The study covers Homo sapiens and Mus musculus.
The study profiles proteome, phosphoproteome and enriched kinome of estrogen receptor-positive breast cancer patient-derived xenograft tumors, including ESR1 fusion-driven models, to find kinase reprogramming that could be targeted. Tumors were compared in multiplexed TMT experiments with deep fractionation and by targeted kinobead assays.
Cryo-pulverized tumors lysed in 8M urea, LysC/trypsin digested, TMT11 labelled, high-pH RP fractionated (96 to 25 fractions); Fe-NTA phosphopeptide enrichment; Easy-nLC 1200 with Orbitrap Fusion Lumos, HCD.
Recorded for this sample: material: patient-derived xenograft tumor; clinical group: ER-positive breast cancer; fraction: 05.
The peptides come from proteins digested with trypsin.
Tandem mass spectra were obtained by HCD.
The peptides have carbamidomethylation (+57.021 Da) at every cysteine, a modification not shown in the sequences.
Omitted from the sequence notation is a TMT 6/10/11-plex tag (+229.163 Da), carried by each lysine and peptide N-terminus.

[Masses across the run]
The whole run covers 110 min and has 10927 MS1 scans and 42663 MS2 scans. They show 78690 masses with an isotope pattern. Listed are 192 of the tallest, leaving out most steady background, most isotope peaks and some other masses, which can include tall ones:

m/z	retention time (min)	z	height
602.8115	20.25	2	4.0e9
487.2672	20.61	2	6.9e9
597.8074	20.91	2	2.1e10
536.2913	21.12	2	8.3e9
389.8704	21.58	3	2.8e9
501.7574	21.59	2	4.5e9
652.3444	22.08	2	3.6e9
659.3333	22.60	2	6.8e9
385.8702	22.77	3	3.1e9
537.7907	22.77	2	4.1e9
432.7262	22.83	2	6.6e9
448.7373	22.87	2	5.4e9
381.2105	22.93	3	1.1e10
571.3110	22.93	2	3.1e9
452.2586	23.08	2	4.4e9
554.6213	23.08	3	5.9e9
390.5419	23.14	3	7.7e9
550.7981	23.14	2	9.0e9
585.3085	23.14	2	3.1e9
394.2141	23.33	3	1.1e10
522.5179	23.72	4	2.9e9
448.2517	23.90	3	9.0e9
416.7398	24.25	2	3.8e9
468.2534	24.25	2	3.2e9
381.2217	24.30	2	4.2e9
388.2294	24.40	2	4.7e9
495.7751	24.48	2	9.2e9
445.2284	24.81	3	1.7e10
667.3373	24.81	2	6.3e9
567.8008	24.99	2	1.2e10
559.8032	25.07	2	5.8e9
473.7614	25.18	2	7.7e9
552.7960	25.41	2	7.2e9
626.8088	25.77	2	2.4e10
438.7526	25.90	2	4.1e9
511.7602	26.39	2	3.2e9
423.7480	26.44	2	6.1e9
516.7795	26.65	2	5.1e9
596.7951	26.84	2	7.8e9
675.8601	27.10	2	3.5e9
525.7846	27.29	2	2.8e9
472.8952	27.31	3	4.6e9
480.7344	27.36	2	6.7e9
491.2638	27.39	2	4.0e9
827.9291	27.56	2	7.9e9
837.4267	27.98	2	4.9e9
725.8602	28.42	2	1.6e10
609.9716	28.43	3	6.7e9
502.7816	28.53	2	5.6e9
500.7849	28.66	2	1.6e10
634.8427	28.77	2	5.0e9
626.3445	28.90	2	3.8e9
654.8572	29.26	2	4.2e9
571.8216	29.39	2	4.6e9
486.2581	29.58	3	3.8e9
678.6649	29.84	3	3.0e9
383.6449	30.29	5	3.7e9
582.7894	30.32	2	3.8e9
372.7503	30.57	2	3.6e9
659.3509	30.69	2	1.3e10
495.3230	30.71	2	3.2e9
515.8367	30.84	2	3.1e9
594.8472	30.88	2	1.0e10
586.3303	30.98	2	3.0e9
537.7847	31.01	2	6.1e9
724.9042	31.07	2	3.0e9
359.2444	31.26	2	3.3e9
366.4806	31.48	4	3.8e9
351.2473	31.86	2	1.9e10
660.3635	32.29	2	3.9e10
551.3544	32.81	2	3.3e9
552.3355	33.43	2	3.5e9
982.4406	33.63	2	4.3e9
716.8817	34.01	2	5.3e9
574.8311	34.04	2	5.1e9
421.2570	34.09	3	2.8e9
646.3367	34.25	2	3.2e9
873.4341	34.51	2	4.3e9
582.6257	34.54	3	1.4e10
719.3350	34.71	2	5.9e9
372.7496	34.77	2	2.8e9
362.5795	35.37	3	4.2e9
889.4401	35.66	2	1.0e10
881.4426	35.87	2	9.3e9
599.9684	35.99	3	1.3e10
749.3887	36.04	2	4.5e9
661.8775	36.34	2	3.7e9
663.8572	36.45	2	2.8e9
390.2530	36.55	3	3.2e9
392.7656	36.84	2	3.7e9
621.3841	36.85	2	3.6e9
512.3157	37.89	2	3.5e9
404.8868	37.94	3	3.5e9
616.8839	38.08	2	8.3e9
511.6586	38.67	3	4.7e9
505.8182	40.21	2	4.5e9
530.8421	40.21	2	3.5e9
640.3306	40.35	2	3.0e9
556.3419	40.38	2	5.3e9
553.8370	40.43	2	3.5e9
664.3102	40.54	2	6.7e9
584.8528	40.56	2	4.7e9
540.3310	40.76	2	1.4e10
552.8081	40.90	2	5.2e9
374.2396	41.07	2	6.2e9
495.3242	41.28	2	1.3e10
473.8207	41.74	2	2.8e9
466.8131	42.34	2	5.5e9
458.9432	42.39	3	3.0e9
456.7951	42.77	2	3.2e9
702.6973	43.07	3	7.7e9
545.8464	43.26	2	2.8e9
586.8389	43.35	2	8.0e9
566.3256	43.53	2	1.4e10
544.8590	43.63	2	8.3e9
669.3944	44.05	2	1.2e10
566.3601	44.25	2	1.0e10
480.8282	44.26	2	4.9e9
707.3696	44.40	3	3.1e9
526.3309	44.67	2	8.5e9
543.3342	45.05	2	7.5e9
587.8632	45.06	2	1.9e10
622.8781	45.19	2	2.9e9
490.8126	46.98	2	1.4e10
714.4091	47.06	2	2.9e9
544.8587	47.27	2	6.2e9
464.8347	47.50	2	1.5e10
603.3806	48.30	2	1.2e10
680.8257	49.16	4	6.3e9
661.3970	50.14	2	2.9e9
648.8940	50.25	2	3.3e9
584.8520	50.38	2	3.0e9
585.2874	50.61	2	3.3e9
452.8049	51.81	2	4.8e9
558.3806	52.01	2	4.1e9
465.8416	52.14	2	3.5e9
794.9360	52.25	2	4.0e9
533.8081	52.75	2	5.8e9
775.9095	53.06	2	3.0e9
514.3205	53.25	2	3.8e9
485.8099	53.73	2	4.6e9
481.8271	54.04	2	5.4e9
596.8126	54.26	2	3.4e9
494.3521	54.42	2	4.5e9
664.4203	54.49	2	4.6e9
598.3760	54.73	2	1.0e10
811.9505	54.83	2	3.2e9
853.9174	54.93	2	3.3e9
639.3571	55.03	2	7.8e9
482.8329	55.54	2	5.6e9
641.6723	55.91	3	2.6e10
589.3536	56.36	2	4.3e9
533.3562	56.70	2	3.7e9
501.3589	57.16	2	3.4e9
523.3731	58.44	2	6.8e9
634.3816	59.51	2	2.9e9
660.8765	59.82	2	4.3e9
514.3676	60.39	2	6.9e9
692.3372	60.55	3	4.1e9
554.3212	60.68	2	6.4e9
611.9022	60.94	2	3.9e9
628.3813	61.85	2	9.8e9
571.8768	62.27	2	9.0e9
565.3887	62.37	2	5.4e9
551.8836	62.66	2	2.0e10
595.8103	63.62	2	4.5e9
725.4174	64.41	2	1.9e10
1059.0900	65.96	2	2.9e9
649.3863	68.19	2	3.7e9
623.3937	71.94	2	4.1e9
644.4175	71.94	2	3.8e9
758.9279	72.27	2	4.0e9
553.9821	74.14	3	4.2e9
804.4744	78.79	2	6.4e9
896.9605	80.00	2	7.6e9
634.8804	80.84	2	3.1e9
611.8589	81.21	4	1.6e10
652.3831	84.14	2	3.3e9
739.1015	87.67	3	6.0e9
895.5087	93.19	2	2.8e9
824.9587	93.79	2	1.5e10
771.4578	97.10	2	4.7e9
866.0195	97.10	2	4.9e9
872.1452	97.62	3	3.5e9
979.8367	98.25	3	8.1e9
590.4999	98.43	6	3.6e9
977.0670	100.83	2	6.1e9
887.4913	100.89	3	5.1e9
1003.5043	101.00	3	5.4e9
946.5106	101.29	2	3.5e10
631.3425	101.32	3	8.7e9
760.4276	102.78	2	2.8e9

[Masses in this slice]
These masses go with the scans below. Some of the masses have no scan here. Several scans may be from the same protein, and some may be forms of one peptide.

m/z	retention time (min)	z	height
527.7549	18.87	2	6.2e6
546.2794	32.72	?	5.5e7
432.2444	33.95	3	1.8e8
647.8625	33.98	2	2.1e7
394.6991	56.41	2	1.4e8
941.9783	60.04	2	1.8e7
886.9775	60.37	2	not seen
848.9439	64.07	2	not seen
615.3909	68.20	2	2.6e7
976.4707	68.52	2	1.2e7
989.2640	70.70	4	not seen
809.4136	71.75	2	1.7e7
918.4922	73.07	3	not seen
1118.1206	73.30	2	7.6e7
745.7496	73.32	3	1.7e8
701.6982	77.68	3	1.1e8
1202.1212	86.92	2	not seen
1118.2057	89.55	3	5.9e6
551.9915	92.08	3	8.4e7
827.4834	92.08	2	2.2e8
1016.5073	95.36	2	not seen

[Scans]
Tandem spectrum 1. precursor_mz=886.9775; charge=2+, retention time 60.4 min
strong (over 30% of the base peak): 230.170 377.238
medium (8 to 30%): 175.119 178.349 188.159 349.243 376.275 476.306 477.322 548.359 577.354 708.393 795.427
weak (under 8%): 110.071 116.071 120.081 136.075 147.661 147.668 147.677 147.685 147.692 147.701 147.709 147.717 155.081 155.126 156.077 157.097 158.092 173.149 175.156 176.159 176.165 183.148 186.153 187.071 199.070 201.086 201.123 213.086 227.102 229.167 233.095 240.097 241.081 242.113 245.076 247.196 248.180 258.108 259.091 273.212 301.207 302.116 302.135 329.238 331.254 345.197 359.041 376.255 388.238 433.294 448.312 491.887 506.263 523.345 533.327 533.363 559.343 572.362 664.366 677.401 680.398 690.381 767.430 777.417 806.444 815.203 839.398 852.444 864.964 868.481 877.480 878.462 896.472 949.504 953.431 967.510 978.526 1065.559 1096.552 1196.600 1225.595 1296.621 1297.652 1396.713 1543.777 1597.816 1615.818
Fragment annotation:
| m/z | ion |
|---|---|
| 230.17 | tag ion |
| 377.24 | b1 |
| 349.24 | a1 |
| 476.31 | b2 |
| 376.28 | y1 |
| 577.35 | b3 |
| 477.32 | y2 |
| 548.36 | y3 |
| 795.43 | b5 |
| 708.39 | b4 |
| 677.40 | y4 |
| 448.31 | a2 |
| 967.51 | b7 |
| 1096.55 | b8 |
| 878.46 | precursor-NH3^2+ |
| 877.48 | y6 |
| 896.47 | b6 |
| 1225.60 | b9 |
| 1065.56 | y8 |
| 806.44 | y5 |
| 559.34 | b3-H2O |
| 978.53 | y7 |
| 1196.60 | y9 |
| 680.40 | a4 |
| 1297.65 | y10 |
| 777.42 | b5-H2O |
| 201.12 | internal VT |
| 690.38 | b4-H2O |
| 949.50 | b7-H2O |
| 1396.71 | y11 |
| 767.43 | a5 |
| 120.08 | immonium F |
| 201.09 | internal AE |
| 868.48 | a6 |
| 1296.62 | b10 |
| 302.14 | internal TAE |
| 233.10 | internal TM |
| 259.09 | internal EE |
| 241.08 | internal EE-H2O |
Peptide matches: {"FVTMSTAEEATK": "99%"}
From: Scaffold attachment factor B1 (SAFB, Q15424)

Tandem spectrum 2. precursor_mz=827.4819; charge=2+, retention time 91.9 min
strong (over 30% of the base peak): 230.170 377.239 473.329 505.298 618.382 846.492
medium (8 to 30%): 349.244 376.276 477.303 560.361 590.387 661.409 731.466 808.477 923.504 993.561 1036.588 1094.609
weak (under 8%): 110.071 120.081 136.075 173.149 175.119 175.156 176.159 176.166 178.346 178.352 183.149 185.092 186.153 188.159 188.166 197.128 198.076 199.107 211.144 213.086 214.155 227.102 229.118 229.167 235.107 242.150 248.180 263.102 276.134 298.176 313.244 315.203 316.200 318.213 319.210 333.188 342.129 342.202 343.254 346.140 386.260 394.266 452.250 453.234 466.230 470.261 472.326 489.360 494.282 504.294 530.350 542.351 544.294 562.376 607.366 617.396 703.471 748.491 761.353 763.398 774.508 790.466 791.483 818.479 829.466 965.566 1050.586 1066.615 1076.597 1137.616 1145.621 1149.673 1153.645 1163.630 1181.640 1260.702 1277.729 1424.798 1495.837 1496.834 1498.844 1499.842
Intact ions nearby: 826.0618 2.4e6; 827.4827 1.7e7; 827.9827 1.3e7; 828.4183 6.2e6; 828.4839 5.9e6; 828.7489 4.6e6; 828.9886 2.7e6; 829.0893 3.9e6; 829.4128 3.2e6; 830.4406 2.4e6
Fragment annotation:
| m/z | ion |
|---|---|
| 230.17 | tag ion |
| 505.30 | b2 |
| 473.33 | y2 |
| 846.49 | b5 |
| 377.24 | b1 |
| 618.38 | b3 |
| 376.28 | y1 |
| 808.48 | y5 |
| 560.36 | y3 |
| 349.24 | a1 |
| 590.39 | a3 |
| 731.47 | b4 |
| 477.30 | a2 |
| 993.56 | b6 |
| 661.41 | y4 |
| 923.50 | y6 |
| 1036.59 | y7 |
| 1094.61 | b7 |
| 120.08 | immonium F |
| 1181.64 | b8 |
| 965.57 | a6 |
| 1163.63 | b8-H2O |
| 1149.67 | y8 |
| 1076.60 | b7-H2O |
| 214.16 | internal QI-CO |
| 1066.62 | a7 |
| 542.35 | y3-H2O |
| 703.47 | a4 |
| 229.12 | internal LD |
| 242.15 | internal QI |
| 1153.65 | a8 |
| 1277.73 | y9 |
| 185.09 | internal SP |
| 829.47 | b5-NH3 |
| 818.48 | precursor-H2O^2+ |
| 790.47 | y5-H2O |
| 342.20 | internal ILD |
| 235.11 | internal DF-CO |
| 470.26 | internal QILD |
| 263.10 | internal DF |
Peptide matches: {"FQILDFTSPK": "99%"}
From: Large ribosomal subunit protein uL1m (MRPL1, Q9BYD6)

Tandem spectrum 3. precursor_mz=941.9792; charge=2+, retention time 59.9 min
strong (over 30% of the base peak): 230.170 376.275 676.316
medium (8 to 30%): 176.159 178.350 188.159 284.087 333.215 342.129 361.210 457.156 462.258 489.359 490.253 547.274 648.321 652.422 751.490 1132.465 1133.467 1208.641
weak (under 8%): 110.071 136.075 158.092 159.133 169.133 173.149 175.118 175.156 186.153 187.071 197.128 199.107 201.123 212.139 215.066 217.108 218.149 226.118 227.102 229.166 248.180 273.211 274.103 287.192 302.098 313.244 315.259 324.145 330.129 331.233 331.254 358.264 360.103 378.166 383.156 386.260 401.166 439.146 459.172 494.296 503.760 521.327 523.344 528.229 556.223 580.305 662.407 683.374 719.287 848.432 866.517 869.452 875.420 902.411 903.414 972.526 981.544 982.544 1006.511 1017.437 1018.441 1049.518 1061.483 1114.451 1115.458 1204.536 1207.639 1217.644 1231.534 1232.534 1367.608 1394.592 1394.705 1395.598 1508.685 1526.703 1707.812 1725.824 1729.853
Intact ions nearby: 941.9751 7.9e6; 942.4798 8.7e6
Fragment annotation:
| m/z | ion |
|---|---|
| 230.17 | tag ion |
| 376.28 | y1 |
| 676.32 | b4 |
| 648.32 | a4 |
| 1133.47 | b8 isotope |
| 1132.47 | b8 |
| 361.21 | b1 |
| 457.16 | internal PEDD |
| 490.25 | b2 |
| 547.27 | b3 |
| 333.22 | a1 |
| 489.36 | y2 |
| 652.42 | y3 |
| 462.26 | a2 |
| 751.49 | y4 |
| 342.13 | internal PED |
| 1018.44 | b7 isotope |
| 136.08 | immonium Y |
| 1017.44 | b7 |
| 866.52 | y5 |
| 1232.53 | b9 isotope |
| 1207.64 | y8 |
| 1231.53 | b9 |
| 556.22 | internal PEDDV |
| 1115.46 | b8-H2O isotope |
| 902.41 | b6 |
| 330.13 | internal DDV |
| 981.54 | y6 |
| 1114.45 | b8-H2O |
| 1394.59 | b10 |
| 378.17 | internal DVY |
| 719.29 | internal PEDDVY |
| 358.26 | y1-H2O |
| 360.10 | internal EDD |
| 459.17 | internal EDDV |
Peptide matches: {"MEGEPEDDVYLK": "99%"}
From: Large ribosomal subunit protein uL1m (MRPL1, Q9BYD6)

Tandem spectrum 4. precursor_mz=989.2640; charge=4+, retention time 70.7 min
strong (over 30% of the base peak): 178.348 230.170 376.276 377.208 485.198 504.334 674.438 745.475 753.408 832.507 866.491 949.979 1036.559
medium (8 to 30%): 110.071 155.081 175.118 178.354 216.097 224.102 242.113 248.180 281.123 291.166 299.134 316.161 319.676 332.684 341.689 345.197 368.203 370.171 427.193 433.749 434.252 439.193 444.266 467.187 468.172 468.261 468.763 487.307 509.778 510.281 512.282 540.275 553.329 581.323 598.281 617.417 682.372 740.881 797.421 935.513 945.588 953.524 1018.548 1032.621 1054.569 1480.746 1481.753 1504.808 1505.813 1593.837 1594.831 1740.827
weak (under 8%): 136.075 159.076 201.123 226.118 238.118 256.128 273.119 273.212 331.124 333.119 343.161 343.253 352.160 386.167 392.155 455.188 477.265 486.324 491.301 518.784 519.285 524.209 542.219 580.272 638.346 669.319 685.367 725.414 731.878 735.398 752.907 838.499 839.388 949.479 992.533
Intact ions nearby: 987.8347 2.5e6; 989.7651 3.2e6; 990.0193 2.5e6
Fragment annotation:
| m/z | ion |
|---|---|
| 376.28 | y1 |
| 230.17 | tag ion |
| 832.51 | y6 |
| 674.44 | y4 |
| 504.33 | y2 |
| 866.49 | b6 |
| 485.20 | internal PGTND |
| 753.41 | b5 |
| 745.48 | y5 |
| 377.21 | b5^2+ |
| 1036.56 | b8-H2O |
| 427.19 | internal PGSGQ |
| 1054.57 | b8 |
| 581.32 | b3 |
| 953.52 | b7 |
| 345.20 | b1 |
| 444.27 | b2 |
| 935.51 | b7-H2O |
| 341.69 | b4^2+ |
| 370.17 | internal PGTN |
| 682.37 | b4 |
| 1505.81 | y14 isotope |
| 540.28 | internal PGSGQL |
| 155.08 | internal PG |
| 368.20 | b5-H2O^2+ |
| 242.11 | internal PGS |
| 740.88 | b13^2+ |
| 617.42 | y3 |
| 1481.75 | b13 isotope |
| 1594.83 | b14 isotope |
| 332.68 | b4-H2O^2+ |
| 487.31 | y2-NH3 |
| 1504.81 | y14 |
| 110.07 | immonium H |
| 291.17 | b3^2+ |
| 299.13 | internal PGSG |
| 598.28 | internal PGTNDL |
| 1032.62 | y8 |
| 224.10 | internal PGS-H2O |
| 468.76 | b7-H2O^2+ isotope |
| 945.59 | y7 |
| 468.26 | b7-H2O^2+ |
| 433.75 | b6^2+ |
| 1480.75 | b13 |
| 216.10 | internal TN |
| 1593.84 | b14 |
| 797.42 | b14^2+ |
| 553.33 | a3 |
| 477.27 | b7^2+ |
| 519.29 | b8-H2O^2+ isotope |
| 735.40 | b5-H2O |
| 518.78 | b8-H2O^2+ |
| 838.50 | a6 |
| 238.12 | internal TPG-H2O |
| 386.17 | internal PGSGS |
| 256.13 | internal TPG |
| 273.12 | internal SGQ |
| 752.91 | y14^2+ |
| 731.88 | b13-H2O^2+ |
| 486.32 | y2-H2O |
| 331.12 | internal TND |
| 725.41 | a5 |
| 201.12 | internal LS |
| 343.16 | internal NDL |
| 159.08 | internal GT |
Peptide matches: {"DVHTALSTPGSGQLPGTNDLASTPGSGSSSISAGLQK": "99%"}
From: Disabled homolog 2-interacting protein (DAB2IP, Q5VWQ8)

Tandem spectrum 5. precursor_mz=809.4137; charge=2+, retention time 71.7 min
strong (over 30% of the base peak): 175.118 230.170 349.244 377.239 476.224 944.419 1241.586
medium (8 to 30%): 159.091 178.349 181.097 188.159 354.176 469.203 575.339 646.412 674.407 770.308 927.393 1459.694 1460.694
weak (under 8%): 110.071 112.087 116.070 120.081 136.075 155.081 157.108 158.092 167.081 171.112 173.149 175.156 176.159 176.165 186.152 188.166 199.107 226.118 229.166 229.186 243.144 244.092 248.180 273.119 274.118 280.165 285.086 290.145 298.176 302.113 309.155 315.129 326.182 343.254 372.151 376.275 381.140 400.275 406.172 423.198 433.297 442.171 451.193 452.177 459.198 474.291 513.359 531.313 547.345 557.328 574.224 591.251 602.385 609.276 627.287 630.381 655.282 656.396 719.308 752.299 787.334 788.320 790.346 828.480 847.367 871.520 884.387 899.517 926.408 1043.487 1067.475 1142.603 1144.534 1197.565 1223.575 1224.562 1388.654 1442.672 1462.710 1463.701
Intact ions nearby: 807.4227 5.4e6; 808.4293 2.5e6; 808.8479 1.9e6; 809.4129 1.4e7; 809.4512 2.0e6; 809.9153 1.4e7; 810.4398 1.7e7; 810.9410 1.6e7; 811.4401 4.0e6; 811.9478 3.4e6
Fragment annotation:
| m/z | ion |
|---|---|
| 230.17 | tag ion |
| 175.12 | y1 |
| 476.22 | y3 |
| 1241.59 | y11 |
| 377.24 | b1 |
| 349.24 | a1 |
| 944.42 | y8 |
| 469.20 | internal PGAQD |
| 575.34 | b3 |
| 354.18 | internal PGAQ |
| 646.41 | a4 |
| 674.41 | b4 |
| 181.10 | internal PT-H2O |
| 159.09 | immonium W |
| 927.39 | y8-NH3 |
| 226.12 | internal PGA |
| 199.11 | internal PT |
| 155.08 | internal PG |
| 273.12 | y2-NH3 |
| 547.35 | a3 |
| 1043.49 | y9 |
| 1144.53 | y10 |
| 847.37 | y7 |
| 158.09 | y1-NH3 |
| 280.17 | internal PTV-H2O |
| 171.11 | internal PT-CO |
| 557.33 | b3-H2O |
| 591.25 | y4 |
| 302.11 | internal DW |
| 1223.58 | y11-H2O |
| 120.08 | immonium F |
| 290.15 | y2 |
| 474.29 | b2 |
| 244.09 | internal QD |
| 459.20 | y3-NH3 |
| 574.22 | y4-NH3 |
| 1224.56 | y11-NH3 |
| 828.48 | b6 |
| 1142.60 | b9 |
| 790.35 | y6 |
| 656.40 | b4-H2O |
| 655.28 | internal PGAQDW |
| 315.13 | internal AQD |
| 274.12 | internal DW-CO |
| 298.18 | internal PTV |
| 112.09 | immonium R-NH3 |
| 719.31 | y5 |
| 926.41 | y8-H2O |
| 372.15 | internal GAQD |
| 899.52 | b7 |
| 871.52 | a7 |
| 157.11 | y1-H2O |
Peptide matches: {"FPTVPGAQDWDR": "99%"}
From: Extended synaptotagmin-1 (Esyt1, Q3U7R1, Mus musculus)

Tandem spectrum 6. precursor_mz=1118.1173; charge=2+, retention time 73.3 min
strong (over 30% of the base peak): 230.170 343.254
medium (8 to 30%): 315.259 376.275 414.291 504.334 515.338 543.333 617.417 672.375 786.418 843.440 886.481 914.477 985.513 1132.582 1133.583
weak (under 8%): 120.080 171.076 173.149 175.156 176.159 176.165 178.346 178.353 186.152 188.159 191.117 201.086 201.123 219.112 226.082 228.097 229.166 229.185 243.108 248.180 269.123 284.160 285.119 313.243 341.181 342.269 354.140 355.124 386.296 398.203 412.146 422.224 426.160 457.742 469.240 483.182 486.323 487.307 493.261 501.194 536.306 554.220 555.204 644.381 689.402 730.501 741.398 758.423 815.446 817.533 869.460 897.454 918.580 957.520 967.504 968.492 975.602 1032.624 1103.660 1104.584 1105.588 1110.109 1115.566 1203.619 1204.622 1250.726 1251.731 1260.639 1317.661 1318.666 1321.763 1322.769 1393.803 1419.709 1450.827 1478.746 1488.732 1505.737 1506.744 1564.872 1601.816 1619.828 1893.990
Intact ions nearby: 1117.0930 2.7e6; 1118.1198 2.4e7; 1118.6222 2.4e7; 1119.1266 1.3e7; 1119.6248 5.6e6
Fragment annotation:
| m/z | ion |
|---|---|
| 230.17 | tag ion |
| 343.25 | b1 |
| 504.33 | y2 |
| 376.28 | y1 |
| 543.33 | b3 |
| 914.48 | b7 |
| 315.26 | a1 |
| 985.51 | b8 |
| 414.29 | b2 |
| 843.44 | b6 |
| 672.38 | b4 |
| 617.42 | y3 |
| 886.48 | a7 |
| 786.42 | b5 |
| 1133.58 | b9 isotope |
| 1132.58 | b9 |
| 515.34 | a3 |
| 1032.62 | y8 |
| 644.38 | a4 |
| 817.53 | y5 |
| 487.31 | y2-NH3 |
| 730.50 | y4 |
| 1204.62 | b10 isotope |
| 1103.66 | y9 |
| 120.08 | immonium F |
| 1203.62 | b10 |
| 1251.73 | y10 isotope |
| 386.30 | a2 |
| 975.60 | y7 |
| 758.42 | a5 |
| 1322.77 | y11 isotope |
| 1250.73 | y10 |
| 968.49 | b8-NH3 |
| 957.52 | a8 |
| 486.32 | y2-H2O |
| 918.58 | y6 |
| 1506.74 | b14 isotope |
| 1104.58 | a9 |
| 897.45 | b7-NH3 |
| 1321.76 | y11 |
| 1260.64 | b11 |
| 815.45 | a6 |
| 243.11 | internal NGA |
| 967.50 | b8-H2O |
| 219.11 | internal AF |
| 201.09 | internal AE |
| 1505.74 | b14 |
| 1317.66 | b12 |
| 201.12 | internal SL |
| 191.12 | internal AF-CO |
Peptide matches: {"IAEENGAAFAGGTSLIQK": "99%"}
From: Large ribosomal subunit protein uL1m (MRPL1, Q9BYD6)

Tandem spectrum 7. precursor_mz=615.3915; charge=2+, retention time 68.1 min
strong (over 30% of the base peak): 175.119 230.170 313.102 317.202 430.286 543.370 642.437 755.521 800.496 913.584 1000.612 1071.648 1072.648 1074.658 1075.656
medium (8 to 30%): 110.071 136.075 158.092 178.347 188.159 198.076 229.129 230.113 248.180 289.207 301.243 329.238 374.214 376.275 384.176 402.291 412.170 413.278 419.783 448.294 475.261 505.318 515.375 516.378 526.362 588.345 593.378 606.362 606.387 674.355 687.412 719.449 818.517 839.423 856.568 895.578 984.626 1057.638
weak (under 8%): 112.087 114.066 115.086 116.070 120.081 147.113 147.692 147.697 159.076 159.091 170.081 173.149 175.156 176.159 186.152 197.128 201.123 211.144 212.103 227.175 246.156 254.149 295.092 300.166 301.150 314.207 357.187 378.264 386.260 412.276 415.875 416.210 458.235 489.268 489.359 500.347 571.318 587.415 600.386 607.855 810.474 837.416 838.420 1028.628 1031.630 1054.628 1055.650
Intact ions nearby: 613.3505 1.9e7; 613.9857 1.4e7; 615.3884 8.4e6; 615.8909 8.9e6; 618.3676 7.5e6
Fragment annotation:
| m/z | ion |
|---|---|
| 642.44 | b4 |
| 230.17 | tag ion |
| 543.37 | b3 |
| 430.29 | b2 |
| 175.12 | y1 |
| 913.58 | b7 |
| 800.50 | y8 |
| 755.52 | b5 |
| 317.20 | b1 |
| 687.41 | y7 |
| 588.35 | y6 |
| 229.13 | y2-NH3 |
| 402.29 | a2 |
| 158.09 | y1-NH3 |
| 289.21 | a1 |
| 515.38 | a3 |
| 984.63 | b8 |
| 475.26 | y5 |
| 856.57 | b6 |
| 606.39 | precursor-H2O^2+ |
| 374.21 | y4 |
| 895.58 | b7-H2O |
| 230.11 | internal TGA |
| 357.19 | y4-NH3 |
| 412.28 | b2-H2O |
| 458.24 | y5-NH3 |
| 300.17 | y3-NH3 |
| 112.09 | immonium R-NH3 |
| 314.21 | internal VLT |
| 571.32 | y6-NH3 |
| 301.15 | internal TGAA |
| 159.08 | internal TG |
| 246.16 | y2 |
| 212.10 | internal TGA-H2O |
| 227.18 | internal LL |
Peptide matches: {"SLLVLTGAAR": "99%"}
From: Alpha-ketoglutarate-dependent dioxygenase alkB homolog 4 (ALKBH4, Q9NXW9)

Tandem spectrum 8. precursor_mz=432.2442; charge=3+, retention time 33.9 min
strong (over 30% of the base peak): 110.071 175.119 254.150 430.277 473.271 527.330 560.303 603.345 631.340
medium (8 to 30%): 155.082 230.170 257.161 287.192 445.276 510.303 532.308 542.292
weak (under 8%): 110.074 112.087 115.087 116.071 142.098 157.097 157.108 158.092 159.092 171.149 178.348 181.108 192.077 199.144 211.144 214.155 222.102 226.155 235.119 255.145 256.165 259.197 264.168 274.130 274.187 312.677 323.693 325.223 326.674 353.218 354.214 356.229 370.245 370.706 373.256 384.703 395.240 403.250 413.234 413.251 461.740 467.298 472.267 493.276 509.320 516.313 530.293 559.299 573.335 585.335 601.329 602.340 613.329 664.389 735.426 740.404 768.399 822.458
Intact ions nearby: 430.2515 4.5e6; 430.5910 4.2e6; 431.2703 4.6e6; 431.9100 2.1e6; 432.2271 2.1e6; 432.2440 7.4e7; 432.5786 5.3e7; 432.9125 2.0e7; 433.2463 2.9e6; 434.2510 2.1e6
Fragment annotation:
| m/z | ion |
|---|---|
| 110.07 | immonium H |
| 560.30 | b3 |
| 527.33 | y5 |
| 430.28 | y4 |
| 603.35 | a4 |
| 631.34 | b4 |
| 254.15 | internal PGV |
| 175.12 | y1 |
| 473.27 | b2 |
| 155.08 | internal PG |
| 532.31 | a3 |
| 542.29 | b3-H2O |
| 445.28 | a2 |
| 287.19 | b1 |
| 257.16 | y2-NH3 |
| 230.17 | tag ion |
| 510.30 | y5-NH3 |
| 264.17 | y5^2+ |
| 613.33 | b4-H2O |
| 158.09 | y1-NH3 |
| 353.22 | internal PGVV |
| 274.19 | y2 |
| 373.26 | y3 |
| 159.09 | immonium W |
| 740.40 | a5 |
| 413.25 | y4-NH3 |
| 171.15 | internal VV-CO |
| 235.12 | internal HP |
| 259.20 | a1 |
| 157.10 | internal GV |
| 199.14 | internal VV |
| 256.17 | internal GVV |
| 664.39 | y6 |
| 384.70 | b5^2+ |
| 822.46 | y8 |
| 356.23 | y3-NH3 |
| 768.40 | b5 |
| 112.09 | immonium R-NH3 |
| 461.74 | b7^2+ |
| 735.43 | y7 |
| 157.11 | y1-H2O |
Peptide matches: {"GWSAHPGVVR": "99%"}
From: Aldehyde dehydrogenase family 16 member A1 (ALDH16A1, Q8IZ83)

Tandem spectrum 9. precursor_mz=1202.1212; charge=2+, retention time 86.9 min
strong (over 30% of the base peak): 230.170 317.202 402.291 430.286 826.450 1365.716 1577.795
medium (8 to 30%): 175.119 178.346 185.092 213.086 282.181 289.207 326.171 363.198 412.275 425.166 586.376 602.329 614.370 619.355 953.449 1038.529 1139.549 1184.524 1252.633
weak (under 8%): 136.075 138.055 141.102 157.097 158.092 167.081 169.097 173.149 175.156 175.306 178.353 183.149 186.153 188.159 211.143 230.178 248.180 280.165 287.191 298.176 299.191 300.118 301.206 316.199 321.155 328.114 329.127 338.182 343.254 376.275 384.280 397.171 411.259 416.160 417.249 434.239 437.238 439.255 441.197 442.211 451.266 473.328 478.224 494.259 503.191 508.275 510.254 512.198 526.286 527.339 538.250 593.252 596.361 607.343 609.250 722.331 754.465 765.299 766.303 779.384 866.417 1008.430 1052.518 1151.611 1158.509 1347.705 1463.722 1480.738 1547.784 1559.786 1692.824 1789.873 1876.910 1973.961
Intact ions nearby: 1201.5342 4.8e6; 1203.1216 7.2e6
Fragment annotation:
| m/z | ion |
|---|---|
| 1577.80 | y14 |
| 317.20 | b1 |
| 230.17 | tag ion |
| 430.29 | b2 |
| 1365.72 | y12 |
| 402.29 | a2 |
| 826.45 | b6 |
| 289.21 | a1 |
| 213.09 | internal PD |
| 1139.55 | y10 |
| 1252.63 | y11 |
| 175.12 | y1 |
| 619.36 | y5 |
| 326.17 | internal PDI |
| 614.37 | b4 |
| 953.45 | y8 |
| 1038.53 | b8 |
| 586.38 | a4 |
| 185.09 | internal PS |
| 602.33 | y5-NH3 |
| 412.28 | b2-H2O |
| 282.18 | internal PAL |
| 425.17 | internal PDPD |
| 1973.96 | y18 |
| 1052.52 | y9 |
| 169.10 | internal PA |
| 1559.79 | y14-H2O |
| 397.17 | internal PSPD |
| 321.16 | y2-NH3 |
| 779.38 | y6 |
| 866.42 | y7 |
| 298.18 | internal LPS |
| 329.13 | internal CPA |
| 1151.61 | b9 |
| 538.25 | internal PDPDI |
| 526.29 | internal PDILS |
| 167.08 | internal PS-H2O |
| 1480.74 | y13 |
| 1789.87 | y16 |
| 300.12 | internal SPD |
| 1463.72 | y13-NH3 |
| 527.34 | b3 |
| 434.24 | y3-NH3 |
| 439.26 | internal PDIL |
| 609.25 | internal PSPDPD |
| 451.27 | y3 |
| 157.10 | internal PS-CO |
| 1347.71 | y12-H2O |
| 158.09 | y1-NH3 |
| 328.11 | internal DPD |
| 136.08 | immonium Y |
| 416.16 | internal SCPA |
| 141.10 | internal PA-CO |
| 338.18 | y2 |
| 596.36 | b4-H2O |
| 1692.82 | y15 |
| 183.15 | internal LP-CO |
| 442.21 | internal CPAL |
| 1876.91 | y17 |
| 441.20 | internal DPDI |
| 211.14 | internal LP |
| 280.17 | internal LPS-H2O |
Peptide matches: {"SLPSPDPDILSVSSCPALYR": "99%"}
From: Stromal interaction molecule 2 (STIM2, Q9P246)

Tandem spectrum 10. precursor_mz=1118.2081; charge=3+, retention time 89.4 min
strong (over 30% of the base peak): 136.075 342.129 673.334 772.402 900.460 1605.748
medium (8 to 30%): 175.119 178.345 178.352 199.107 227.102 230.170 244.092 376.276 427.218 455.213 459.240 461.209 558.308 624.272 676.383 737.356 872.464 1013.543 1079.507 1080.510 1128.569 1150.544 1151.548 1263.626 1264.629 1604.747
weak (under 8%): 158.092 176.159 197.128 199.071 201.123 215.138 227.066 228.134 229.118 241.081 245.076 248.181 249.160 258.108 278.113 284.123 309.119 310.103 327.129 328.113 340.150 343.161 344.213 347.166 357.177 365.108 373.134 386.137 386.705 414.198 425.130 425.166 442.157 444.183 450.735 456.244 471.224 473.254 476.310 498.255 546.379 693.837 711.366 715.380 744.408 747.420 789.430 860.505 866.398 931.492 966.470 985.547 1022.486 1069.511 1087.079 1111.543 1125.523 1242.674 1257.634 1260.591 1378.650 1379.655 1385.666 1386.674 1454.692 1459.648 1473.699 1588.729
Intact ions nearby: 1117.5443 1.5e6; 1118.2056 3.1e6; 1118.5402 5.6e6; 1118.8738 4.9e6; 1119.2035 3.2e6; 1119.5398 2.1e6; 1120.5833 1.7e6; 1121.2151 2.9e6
Fragment annotation:
| m/z | ion |
|---|---|
| 673.33 | b4 |
| 900.46 | b6 |
| 342.13 | internal PED |
| 772.40 | b5 |
| 136.08 | immonium Y |
| 1128.57 | b8 |
| 459.24 | b2 |
| 175.12 | y1 |
| 230.17 | tag ion |
| 1013.54 | b7 |
| 1080.51 | y10 isotope |
| 1079.51 | y10 |
| 1151.55 | y11 isotope |
| 1150.54 | y11 |
| 1604.75 | y15 |
| 244.09 | internal DQ |
| 558.31 | b3 |
| 1264.63 | y12 isotope |
| 227.10 | internal PE |
| 1263.63 | y12 |
| 737.36 | y6 |
| 624.27 | y5 |
| 455.21 | internal LPED |
| 461.21 | y4 |
| 199.11 | internal PE-CO |
| 872.46 | a6 |
| 258.11 | internal QE |
| 1022.49 | y9 |
| 866.40 | y7 |
| 229.12 | internal ID |
| 444.18 | y4-NH3 |
| 1454.69 | b11-H2O |
| 227.07 | internal ED-H2O |
| 344.21 | b1 |
| 347.17 | y3 |
| 357.18 | internal QID |
| 744.41 | a5 |
| 343.16 | internal DVQ |
| 245.08 | internal ED |
| 1111.54 | b8-NH3 |
| 373.13 | internal DQE |
| 1378.65 | y13 |
| 228.13 | internal VQ |
| 201.12 | internal ID-CO |
| 985.55 | a7 |
| 158.09 | y1-NH3 |
| 278.11 | internal YN |
| 456.24 | internal DVQI |
| 1385.67 | b10 |
Peptide matches: {"NDVDVQIDQESYLPEDIAGGVEIYNGDR": "99%"}
From: V-type proton ATPase subunit E 1 (ATP6V1E1, P36543)

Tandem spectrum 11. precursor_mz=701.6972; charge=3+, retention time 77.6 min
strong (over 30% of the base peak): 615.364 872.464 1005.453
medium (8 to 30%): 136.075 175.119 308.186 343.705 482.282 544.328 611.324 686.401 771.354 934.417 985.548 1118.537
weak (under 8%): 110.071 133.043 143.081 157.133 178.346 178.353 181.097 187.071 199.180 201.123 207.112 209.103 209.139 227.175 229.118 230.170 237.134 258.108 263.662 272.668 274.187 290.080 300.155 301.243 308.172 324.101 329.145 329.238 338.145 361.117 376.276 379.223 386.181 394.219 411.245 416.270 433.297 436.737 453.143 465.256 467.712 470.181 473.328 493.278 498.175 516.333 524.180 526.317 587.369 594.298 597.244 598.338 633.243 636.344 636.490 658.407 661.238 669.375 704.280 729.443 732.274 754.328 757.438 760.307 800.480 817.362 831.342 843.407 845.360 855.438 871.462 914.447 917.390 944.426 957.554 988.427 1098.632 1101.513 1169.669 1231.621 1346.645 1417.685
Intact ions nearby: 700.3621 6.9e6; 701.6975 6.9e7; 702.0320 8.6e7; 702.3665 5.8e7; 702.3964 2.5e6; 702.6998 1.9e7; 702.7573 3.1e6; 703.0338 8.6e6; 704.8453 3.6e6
Fragment annotation:
| m/z | ion |
|---|---|
| 872.46 | b7 |
| 1005.45 | y8 |
| 615.36 | b4 |
| 934.42 | y7 |
| 544.33 | b3 |
| 686.40 | b5 |
| 771.35 | y6 |
| 985.55 | b8 |
| 1118.54 | y9 |
| 482.28 | y4 |
| 611.32 | y5 |
| 136.08 | immonium Y |
| 175.12 | y1 |
| 757.44 | b6 |
| 329.24 | b1 |
| 230.17 | tag ion |
| 394.22 | y3-NH3 |
| 258.11 | internal AAD |
| 411.25 | y3 |
| 274.19 | y2 |
| 416.27 | b2 |
| 988.43 | y8-NH3 |
| 110.07 | immonium H |
| 1098.63 | b9 |
| 587.37 | a4 |
| 237.13 | internal HV |
| 917.39 | y7-NH3 |
| 361.12 | internal CEA |
| 754.33 | y6-NH3 |
| 301.24 | a1 |
| 209.10 | internal AH |
| 201.12 | internal DL-CO |
| 143.08 | internal AA |
| 957.55 | a8 |
| 1346.65 | y11 |
| 386.18 | y6^2+ |
| 1231.62 | y10 |
| 498.18 | internal CEAH |
| 516.33 | a3 |
| 658.41 | a5 |
| 290.08 | internal CE |
| 465.26 | y4-NH3 |
| 209.14 | internal HV-CO |
| 1169.67 | b10 |
| 526.32 | b3-H2O |
| 467.71 | y7^2+ |
| 524.18 | internal AYCE |
| 133.04 | immonium C(cam) |
| 329.15 | internal AAAD |
| 338.15 | internal EAH |
| 1417.69 | y12 |
| 187.07 | internal AD |
| 324.10 | internal YC |
| 1101.51 | y9-NH3 |
| 229.12 | internal DL |
| 227.18 | internal LL |
| 199.18 | internal LL-CO |
| 669.38 | b5-NH3 |
| 308.17 | internal AHV |
| 855.44 | b7-NH3 |
| 453.14 | internal YCE |
| 729.44 | a6 |
| 300.16 | internal ADL |
| 594.30 | y5-NH3 |
| 598.34 | b4-NH3 |
Peptide matches: {"VSQAAADLLAYCEAHVR": "99%"}
From: Guanine nucleotide-binding protein G(I)/G(S)/G(O) subunit gamma-4 (GNG4, P50150)

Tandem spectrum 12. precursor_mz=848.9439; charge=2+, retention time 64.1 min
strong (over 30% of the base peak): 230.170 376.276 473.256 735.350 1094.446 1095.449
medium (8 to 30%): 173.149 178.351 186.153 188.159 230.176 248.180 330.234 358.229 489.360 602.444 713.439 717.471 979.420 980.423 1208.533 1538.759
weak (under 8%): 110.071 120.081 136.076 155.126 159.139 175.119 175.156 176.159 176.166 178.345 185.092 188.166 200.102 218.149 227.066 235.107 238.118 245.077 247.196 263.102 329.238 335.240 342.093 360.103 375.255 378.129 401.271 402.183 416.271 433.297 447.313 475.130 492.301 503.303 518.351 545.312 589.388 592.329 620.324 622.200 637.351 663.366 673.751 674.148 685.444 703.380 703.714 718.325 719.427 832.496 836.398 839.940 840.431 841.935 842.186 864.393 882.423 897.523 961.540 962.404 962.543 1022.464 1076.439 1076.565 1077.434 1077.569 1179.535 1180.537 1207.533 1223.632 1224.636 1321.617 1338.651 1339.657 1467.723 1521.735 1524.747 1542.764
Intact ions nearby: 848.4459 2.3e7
Fragment annotation:
| m/z | ion |
|---|---|
| 230.17 | tag ion |
| 1095.45 | b7 isotope |
| 473.26 | b2 |
| 376.28 | y1 |
| 1094.45 | b7 |
| 735.35 | b4 |
| 358.23 | b1 |
| 489.36 | y2 |
| 980.42 | b6 isotope |
| 602.44 | y3 |
| 330.23 | a1 |
| 979.42 | b6 |
| 1208.53 | b8 isotope |
| 717.47 | y4 |
| 1224.64 | y8 isotope |
| 620.32 | b3 |
| 1077.43 | b7-H2O isotope |
| 962.54 | y6 isotope |
| 961.54 | y6 |
| 1339.66 | y9 isotope |
| 245.08 | internal DE |
| 864.39 | b5 |
| 263.10 | internal DF |
| 1207.53 | b8 |
| 832.50 | y5 |
| 120.08 | immonium F |
| 360.10 | internal DED |
| 592.33 | a3 |
| 378.13 | internal DFD |
| 235.11 | internal DF-CO |
| 475.13 | internal DEDD |
| 1180.54 | a8 isotope |
| 342.09 | internal DED-H2O |
| 1077.57 | y7 isotope |
| 1179.54 | a8 |
| 1223.63 | y8 |
| 1076.57 | y7 |
| 836.40 | a5 |
| 718.33 | b4-NH3 |
| 1076.44 | b7-H2O |
| 227.07 | internal DE-H2O |
| 839.94 | precursor-NH3^2+ |
| 1338.65 | y9 |
Peptide matches: {"QDFDEDDILK at M+1": "90%"}
From: Eukaryotic translation initiation factor 5B (EIF5B, O60841)

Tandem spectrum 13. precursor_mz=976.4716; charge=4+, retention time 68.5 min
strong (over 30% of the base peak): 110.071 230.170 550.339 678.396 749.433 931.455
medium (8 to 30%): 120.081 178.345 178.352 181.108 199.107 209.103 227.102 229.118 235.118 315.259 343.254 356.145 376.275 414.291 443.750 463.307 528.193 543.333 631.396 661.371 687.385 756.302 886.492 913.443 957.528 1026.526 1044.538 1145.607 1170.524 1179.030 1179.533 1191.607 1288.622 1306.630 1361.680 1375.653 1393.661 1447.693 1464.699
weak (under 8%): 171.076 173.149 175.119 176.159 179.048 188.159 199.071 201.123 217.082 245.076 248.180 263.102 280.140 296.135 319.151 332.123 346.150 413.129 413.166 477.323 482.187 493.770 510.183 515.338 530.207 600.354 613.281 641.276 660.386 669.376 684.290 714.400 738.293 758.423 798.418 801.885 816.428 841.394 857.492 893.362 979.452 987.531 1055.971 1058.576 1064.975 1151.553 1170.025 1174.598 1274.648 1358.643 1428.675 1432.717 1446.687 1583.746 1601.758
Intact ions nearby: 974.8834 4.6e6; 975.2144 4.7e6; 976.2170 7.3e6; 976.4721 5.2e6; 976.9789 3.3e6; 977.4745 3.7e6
Fragment annotation:
| m/z | ion |
|---|---|
| 110.07 | immonium H |
| 230.17 | tag ion |
| 749.43 | y5 |
| 678.40 | y4 |
| 550.34 | y3 |
| 376.28 | y1 |
| 886.49 | y6 |
| 543.33 | b3 |
| 209.10 | internal AH |
| 1179.53 | b19^2+ |
| 463.31 | y2 |
| 343.25 | b1 |
| 414.29 | b2 |
| 528.19 | internal PEEGD |
| 227.10 | internal PE |
| 120.08 | immonium F |
| 957.53 | y7 |
| 661.37 | y4-NH3 |
| 315.26 | a1 |
| 199.11 | internal PE-CO |
| 181.11 | internal AH-CO |
| 1145.61 | y9 |
| 1170.52 | b19-H2O^2+ |
| 1361.68 | y11 |
| 443.75 | y6^2+ |
| 229.12 | internal DL |
| 356.15 | internal PEE |
| 201.12 | internal DL-CO |
| 1058.58 | y8 |
| 660.39 | y4-H2O |
| 1432.72 | y12 |
| 413.17 | internal PEEG |
| 641.28 | internal PEEGDL |
| 199.07 | internal SE-H2O |
| 217.08 | internal SE |
| 515.34 | a3 |
| 245.08 | internal ED |
| 263.10 | internal FD |
| 979.45 | b15^2+ |
| 280.14 | internal AHA |
| 1274.65 | y10 |
| 841.39 | b13-H2O^2+ |
Peptide matches: {"LAEEEDLFDSAH[Oxidation]PEEGDLDLASESTAHAQSSK": "15%", "LAEEEDLFDSAHP[Oxidation]EEGDLDLASESTAHAQSSK": "15%"}
The peaks do not settle the modification site.
From: Scaffold attachment factor B1 (SAFB, Q15424) (or a close relative), if the peptide is right

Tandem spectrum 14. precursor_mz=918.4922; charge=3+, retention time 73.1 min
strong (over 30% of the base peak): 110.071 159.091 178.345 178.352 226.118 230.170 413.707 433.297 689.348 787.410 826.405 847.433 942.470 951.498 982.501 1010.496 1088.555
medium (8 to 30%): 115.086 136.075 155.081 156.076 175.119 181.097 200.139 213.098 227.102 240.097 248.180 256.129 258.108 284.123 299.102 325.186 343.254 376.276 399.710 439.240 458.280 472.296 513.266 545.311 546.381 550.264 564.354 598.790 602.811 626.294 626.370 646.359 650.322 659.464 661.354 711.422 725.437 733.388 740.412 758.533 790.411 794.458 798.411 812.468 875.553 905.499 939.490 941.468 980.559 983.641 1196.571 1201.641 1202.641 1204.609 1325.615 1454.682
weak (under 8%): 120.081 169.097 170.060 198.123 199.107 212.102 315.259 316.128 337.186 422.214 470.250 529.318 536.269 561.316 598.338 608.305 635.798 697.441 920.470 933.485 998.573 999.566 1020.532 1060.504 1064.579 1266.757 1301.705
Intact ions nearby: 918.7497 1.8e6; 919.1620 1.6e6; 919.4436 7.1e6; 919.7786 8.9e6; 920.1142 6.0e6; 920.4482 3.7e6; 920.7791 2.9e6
Fragment annotation:
| m/z | ion |
|---|---|
| 230.17 | tag ion |
| 413.71 | b5^2+ |
| 689.35 | b4 |
| 826.41 | b5 |
| 433.30 | y2 |
| 110.07 | immonium H |
| 376.28 | y1 |
| 472.30 | b2 |
| 659.46 | y4 |
| 546.38 | y3 |
| 343.25 | b1 |
| 983.64 | y7 |
| 325.19 | internal PQV |
| 798.41 | a5 |
| 284.12 | internal PGE |
| 550.26 | b7^2+ |
| 758.53 | y5 |
| 939.49 | b6 |
| 661.35 | a4 |
| 256.13 | internal TPG |
| 529.32 | b3 |
| 470.25 | b6^2+ |
| 1266.76 | y10 |
| 608.31 | internal PGEPQV |
| 315.26 | a1 |
Peptide matches: {"IEGCHICTSVTPGEPQVLLGK": "98%"}
From: Kinesin-like protein KIF21B (KIF21B, O75037)
Probable second peptide in the scan: LGPQDSDPTEANLESADPELCIR, 3+, precursor 919.44. Ions: y1 175.12, y4 561.32, b5 740.41, y6 787.41, b7 942.47, y9 1060.50

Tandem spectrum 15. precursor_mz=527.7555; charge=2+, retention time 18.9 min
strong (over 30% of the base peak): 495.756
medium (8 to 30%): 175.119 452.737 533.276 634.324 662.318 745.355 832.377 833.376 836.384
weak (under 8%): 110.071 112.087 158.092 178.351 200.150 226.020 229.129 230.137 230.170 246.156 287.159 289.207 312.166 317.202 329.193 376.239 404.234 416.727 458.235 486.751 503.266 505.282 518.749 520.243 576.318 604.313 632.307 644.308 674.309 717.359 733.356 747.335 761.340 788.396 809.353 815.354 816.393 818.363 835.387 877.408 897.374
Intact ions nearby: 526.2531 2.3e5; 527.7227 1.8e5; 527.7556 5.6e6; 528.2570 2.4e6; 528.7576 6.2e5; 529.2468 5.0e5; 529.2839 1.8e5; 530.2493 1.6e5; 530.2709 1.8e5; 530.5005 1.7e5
Fragment annotation:
| m/z | ion |
|---|---|
| 495.76 | precursor-CH4SO^2+ |
| 662.32 | b4 |
| 175.12 | y1 |
| 533.28 | b3 |
| 634.32 | a4 |
| 745.36 | b5-CH4SO |
| 230.17 | tag ion |
| 329.19 | y3-CH4SO |
| 158.09 | y1-NH3 |
| 458.24 | y4-CH4SO |
| 505.28 | a3 |
| 674.31 | y6-CH4SO |
| 246.16 | y2 |
| 229.13 | y2-NH3 |
| 317.20 | b1 |
| 816.39 | b6-CH4SO |
| 404.23 | b2 |
| 112.09 | immonium R-NH3 |
| 809.35 | b5 |
| 289.21 | a1 |
| 644.31 | b4-H2O |
| 518.75 | precursor-H2O^2+ |
| 376.24 | a2 |
Peptide matches: {"SSEEM[Oxidation]AR": "99%"}
From: Translation initiation factor eIF2B subunit beta (EIF2B2, P49770)

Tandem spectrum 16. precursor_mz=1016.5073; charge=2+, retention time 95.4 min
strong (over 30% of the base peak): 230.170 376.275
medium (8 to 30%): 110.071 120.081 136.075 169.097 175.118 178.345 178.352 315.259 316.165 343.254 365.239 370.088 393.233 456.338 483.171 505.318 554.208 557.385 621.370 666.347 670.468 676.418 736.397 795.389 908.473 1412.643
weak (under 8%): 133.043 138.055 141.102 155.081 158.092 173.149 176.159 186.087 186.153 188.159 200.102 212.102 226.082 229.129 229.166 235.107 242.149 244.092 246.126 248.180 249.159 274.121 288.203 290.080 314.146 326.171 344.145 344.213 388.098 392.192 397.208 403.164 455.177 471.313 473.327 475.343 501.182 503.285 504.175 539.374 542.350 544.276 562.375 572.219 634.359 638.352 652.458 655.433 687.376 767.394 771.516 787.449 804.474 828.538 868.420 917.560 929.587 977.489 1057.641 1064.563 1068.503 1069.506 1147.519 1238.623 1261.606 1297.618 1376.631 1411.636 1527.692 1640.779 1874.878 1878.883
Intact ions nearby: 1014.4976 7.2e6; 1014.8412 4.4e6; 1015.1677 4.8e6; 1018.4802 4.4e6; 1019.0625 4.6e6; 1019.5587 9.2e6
Fragment annotation:
| m/z | ion |
|---|---|
| 230.17 | tag ion |
| 621.37 | y5 |
| 175.12 | y1 |
| 393.23 | b1 |
| 736.40 | y6 |
| 795.39 | b4 |
| 136.08 | immonium Y |
| 365.24 | a1 |
| 908.47 | b5 |
| 666.35 | b3 |
| 638.35 | a3 |
| 767.39 | a4 |
| 1411.64 | b9 |
| 392.19 | y3-NH3 |
| 133.04 | immonium C(cam) |
| 158.09 | y1-NH3 |
| 504.18 | internal CLDD |
| 403.16 | internal LCE |
| 229.13 | y2-NH3 |
| 1069.51 | b6 isotope |
| 1068.50 | b6 |
| 344.15 | internal LDD |
Peptide matches: {"YLCELCLDDVLYAR": "99%"}
From: Disabled homolog 2-interacting protein (DAB2IP, Q5VWQ8)

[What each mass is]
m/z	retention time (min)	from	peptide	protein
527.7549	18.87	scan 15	SSEEM[Oxidation]AR	EIF2B2
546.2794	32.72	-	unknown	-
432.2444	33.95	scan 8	GWSAHPGVVR	ALDH16A1
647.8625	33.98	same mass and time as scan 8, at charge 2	GWSAHPGVVR	ALDH16A1
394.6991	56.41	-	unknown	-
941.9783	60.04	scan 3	MEGEPEDDVYLK	MRPL1
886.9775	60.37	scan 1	FVTMSTAEEATK	SAFB
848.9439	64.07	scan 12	QDFDEDDILK at M+1	EIF5B
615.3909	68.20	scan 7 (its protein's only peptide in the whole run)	SLLVLTGAAR	ALKBH4 (rests on one peptide)
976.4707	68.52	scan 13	LAEEEDLFDSAH[Oxidation]PEEGDLDLASESTAHAQSSK (only a guess)	SAFB (or a close relative), if the peptide is right
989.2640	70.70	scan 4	DVHTALSTPGSGQLPGTNDLASTPGSGSSSISAGLQK	DAB2IP
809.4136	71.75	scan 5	FPTVPGAQDWDR	Esyt1
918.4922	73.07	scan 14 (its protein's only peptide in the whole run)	IEGCHICTSVTPGEPQVLLGK	KIF21B (rests on one peptide)
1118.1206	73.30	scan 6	IAEENGAAFAGGTSLIQK	MRPL1
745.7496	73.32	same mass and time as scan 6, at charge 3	IAEENGAAFAGGTSLIQK	MRPL1
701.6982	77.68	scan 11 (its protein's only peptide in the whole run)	VSQAAADLLAYCEAHVR	GNG4 (rests on one peptide)
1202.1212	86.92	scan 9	SLPSPDPDILSVSSCPALYR	STIM2
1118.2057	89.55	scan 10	NDVDVQIDQESYLPEDIAGGVEIYNGDR	ATP6V1E1
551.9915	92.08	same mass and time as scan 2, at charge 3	FQILDFTSPK	MRPL1
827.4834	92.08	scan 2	FQILDFTSPK	MRPL1
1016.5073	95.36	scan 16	YLCELCLDDVLYAR	DAB2IP

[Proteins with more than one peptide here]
- Scans 2, 3 and 6: 3 peptides of Large ribosomal subunit protein uL1m (MRPL1, Q9BYD6). These scans cover residues 78-89, 109-118 and 169-186 of its 325 residues.
- Scans 4 and 16: 2 peptides of Disabled homolog 2-interacting protein (DAB2IP, Q5VWQ8). These scans cover residues 231-244 and 648-684 of its 1189 residues.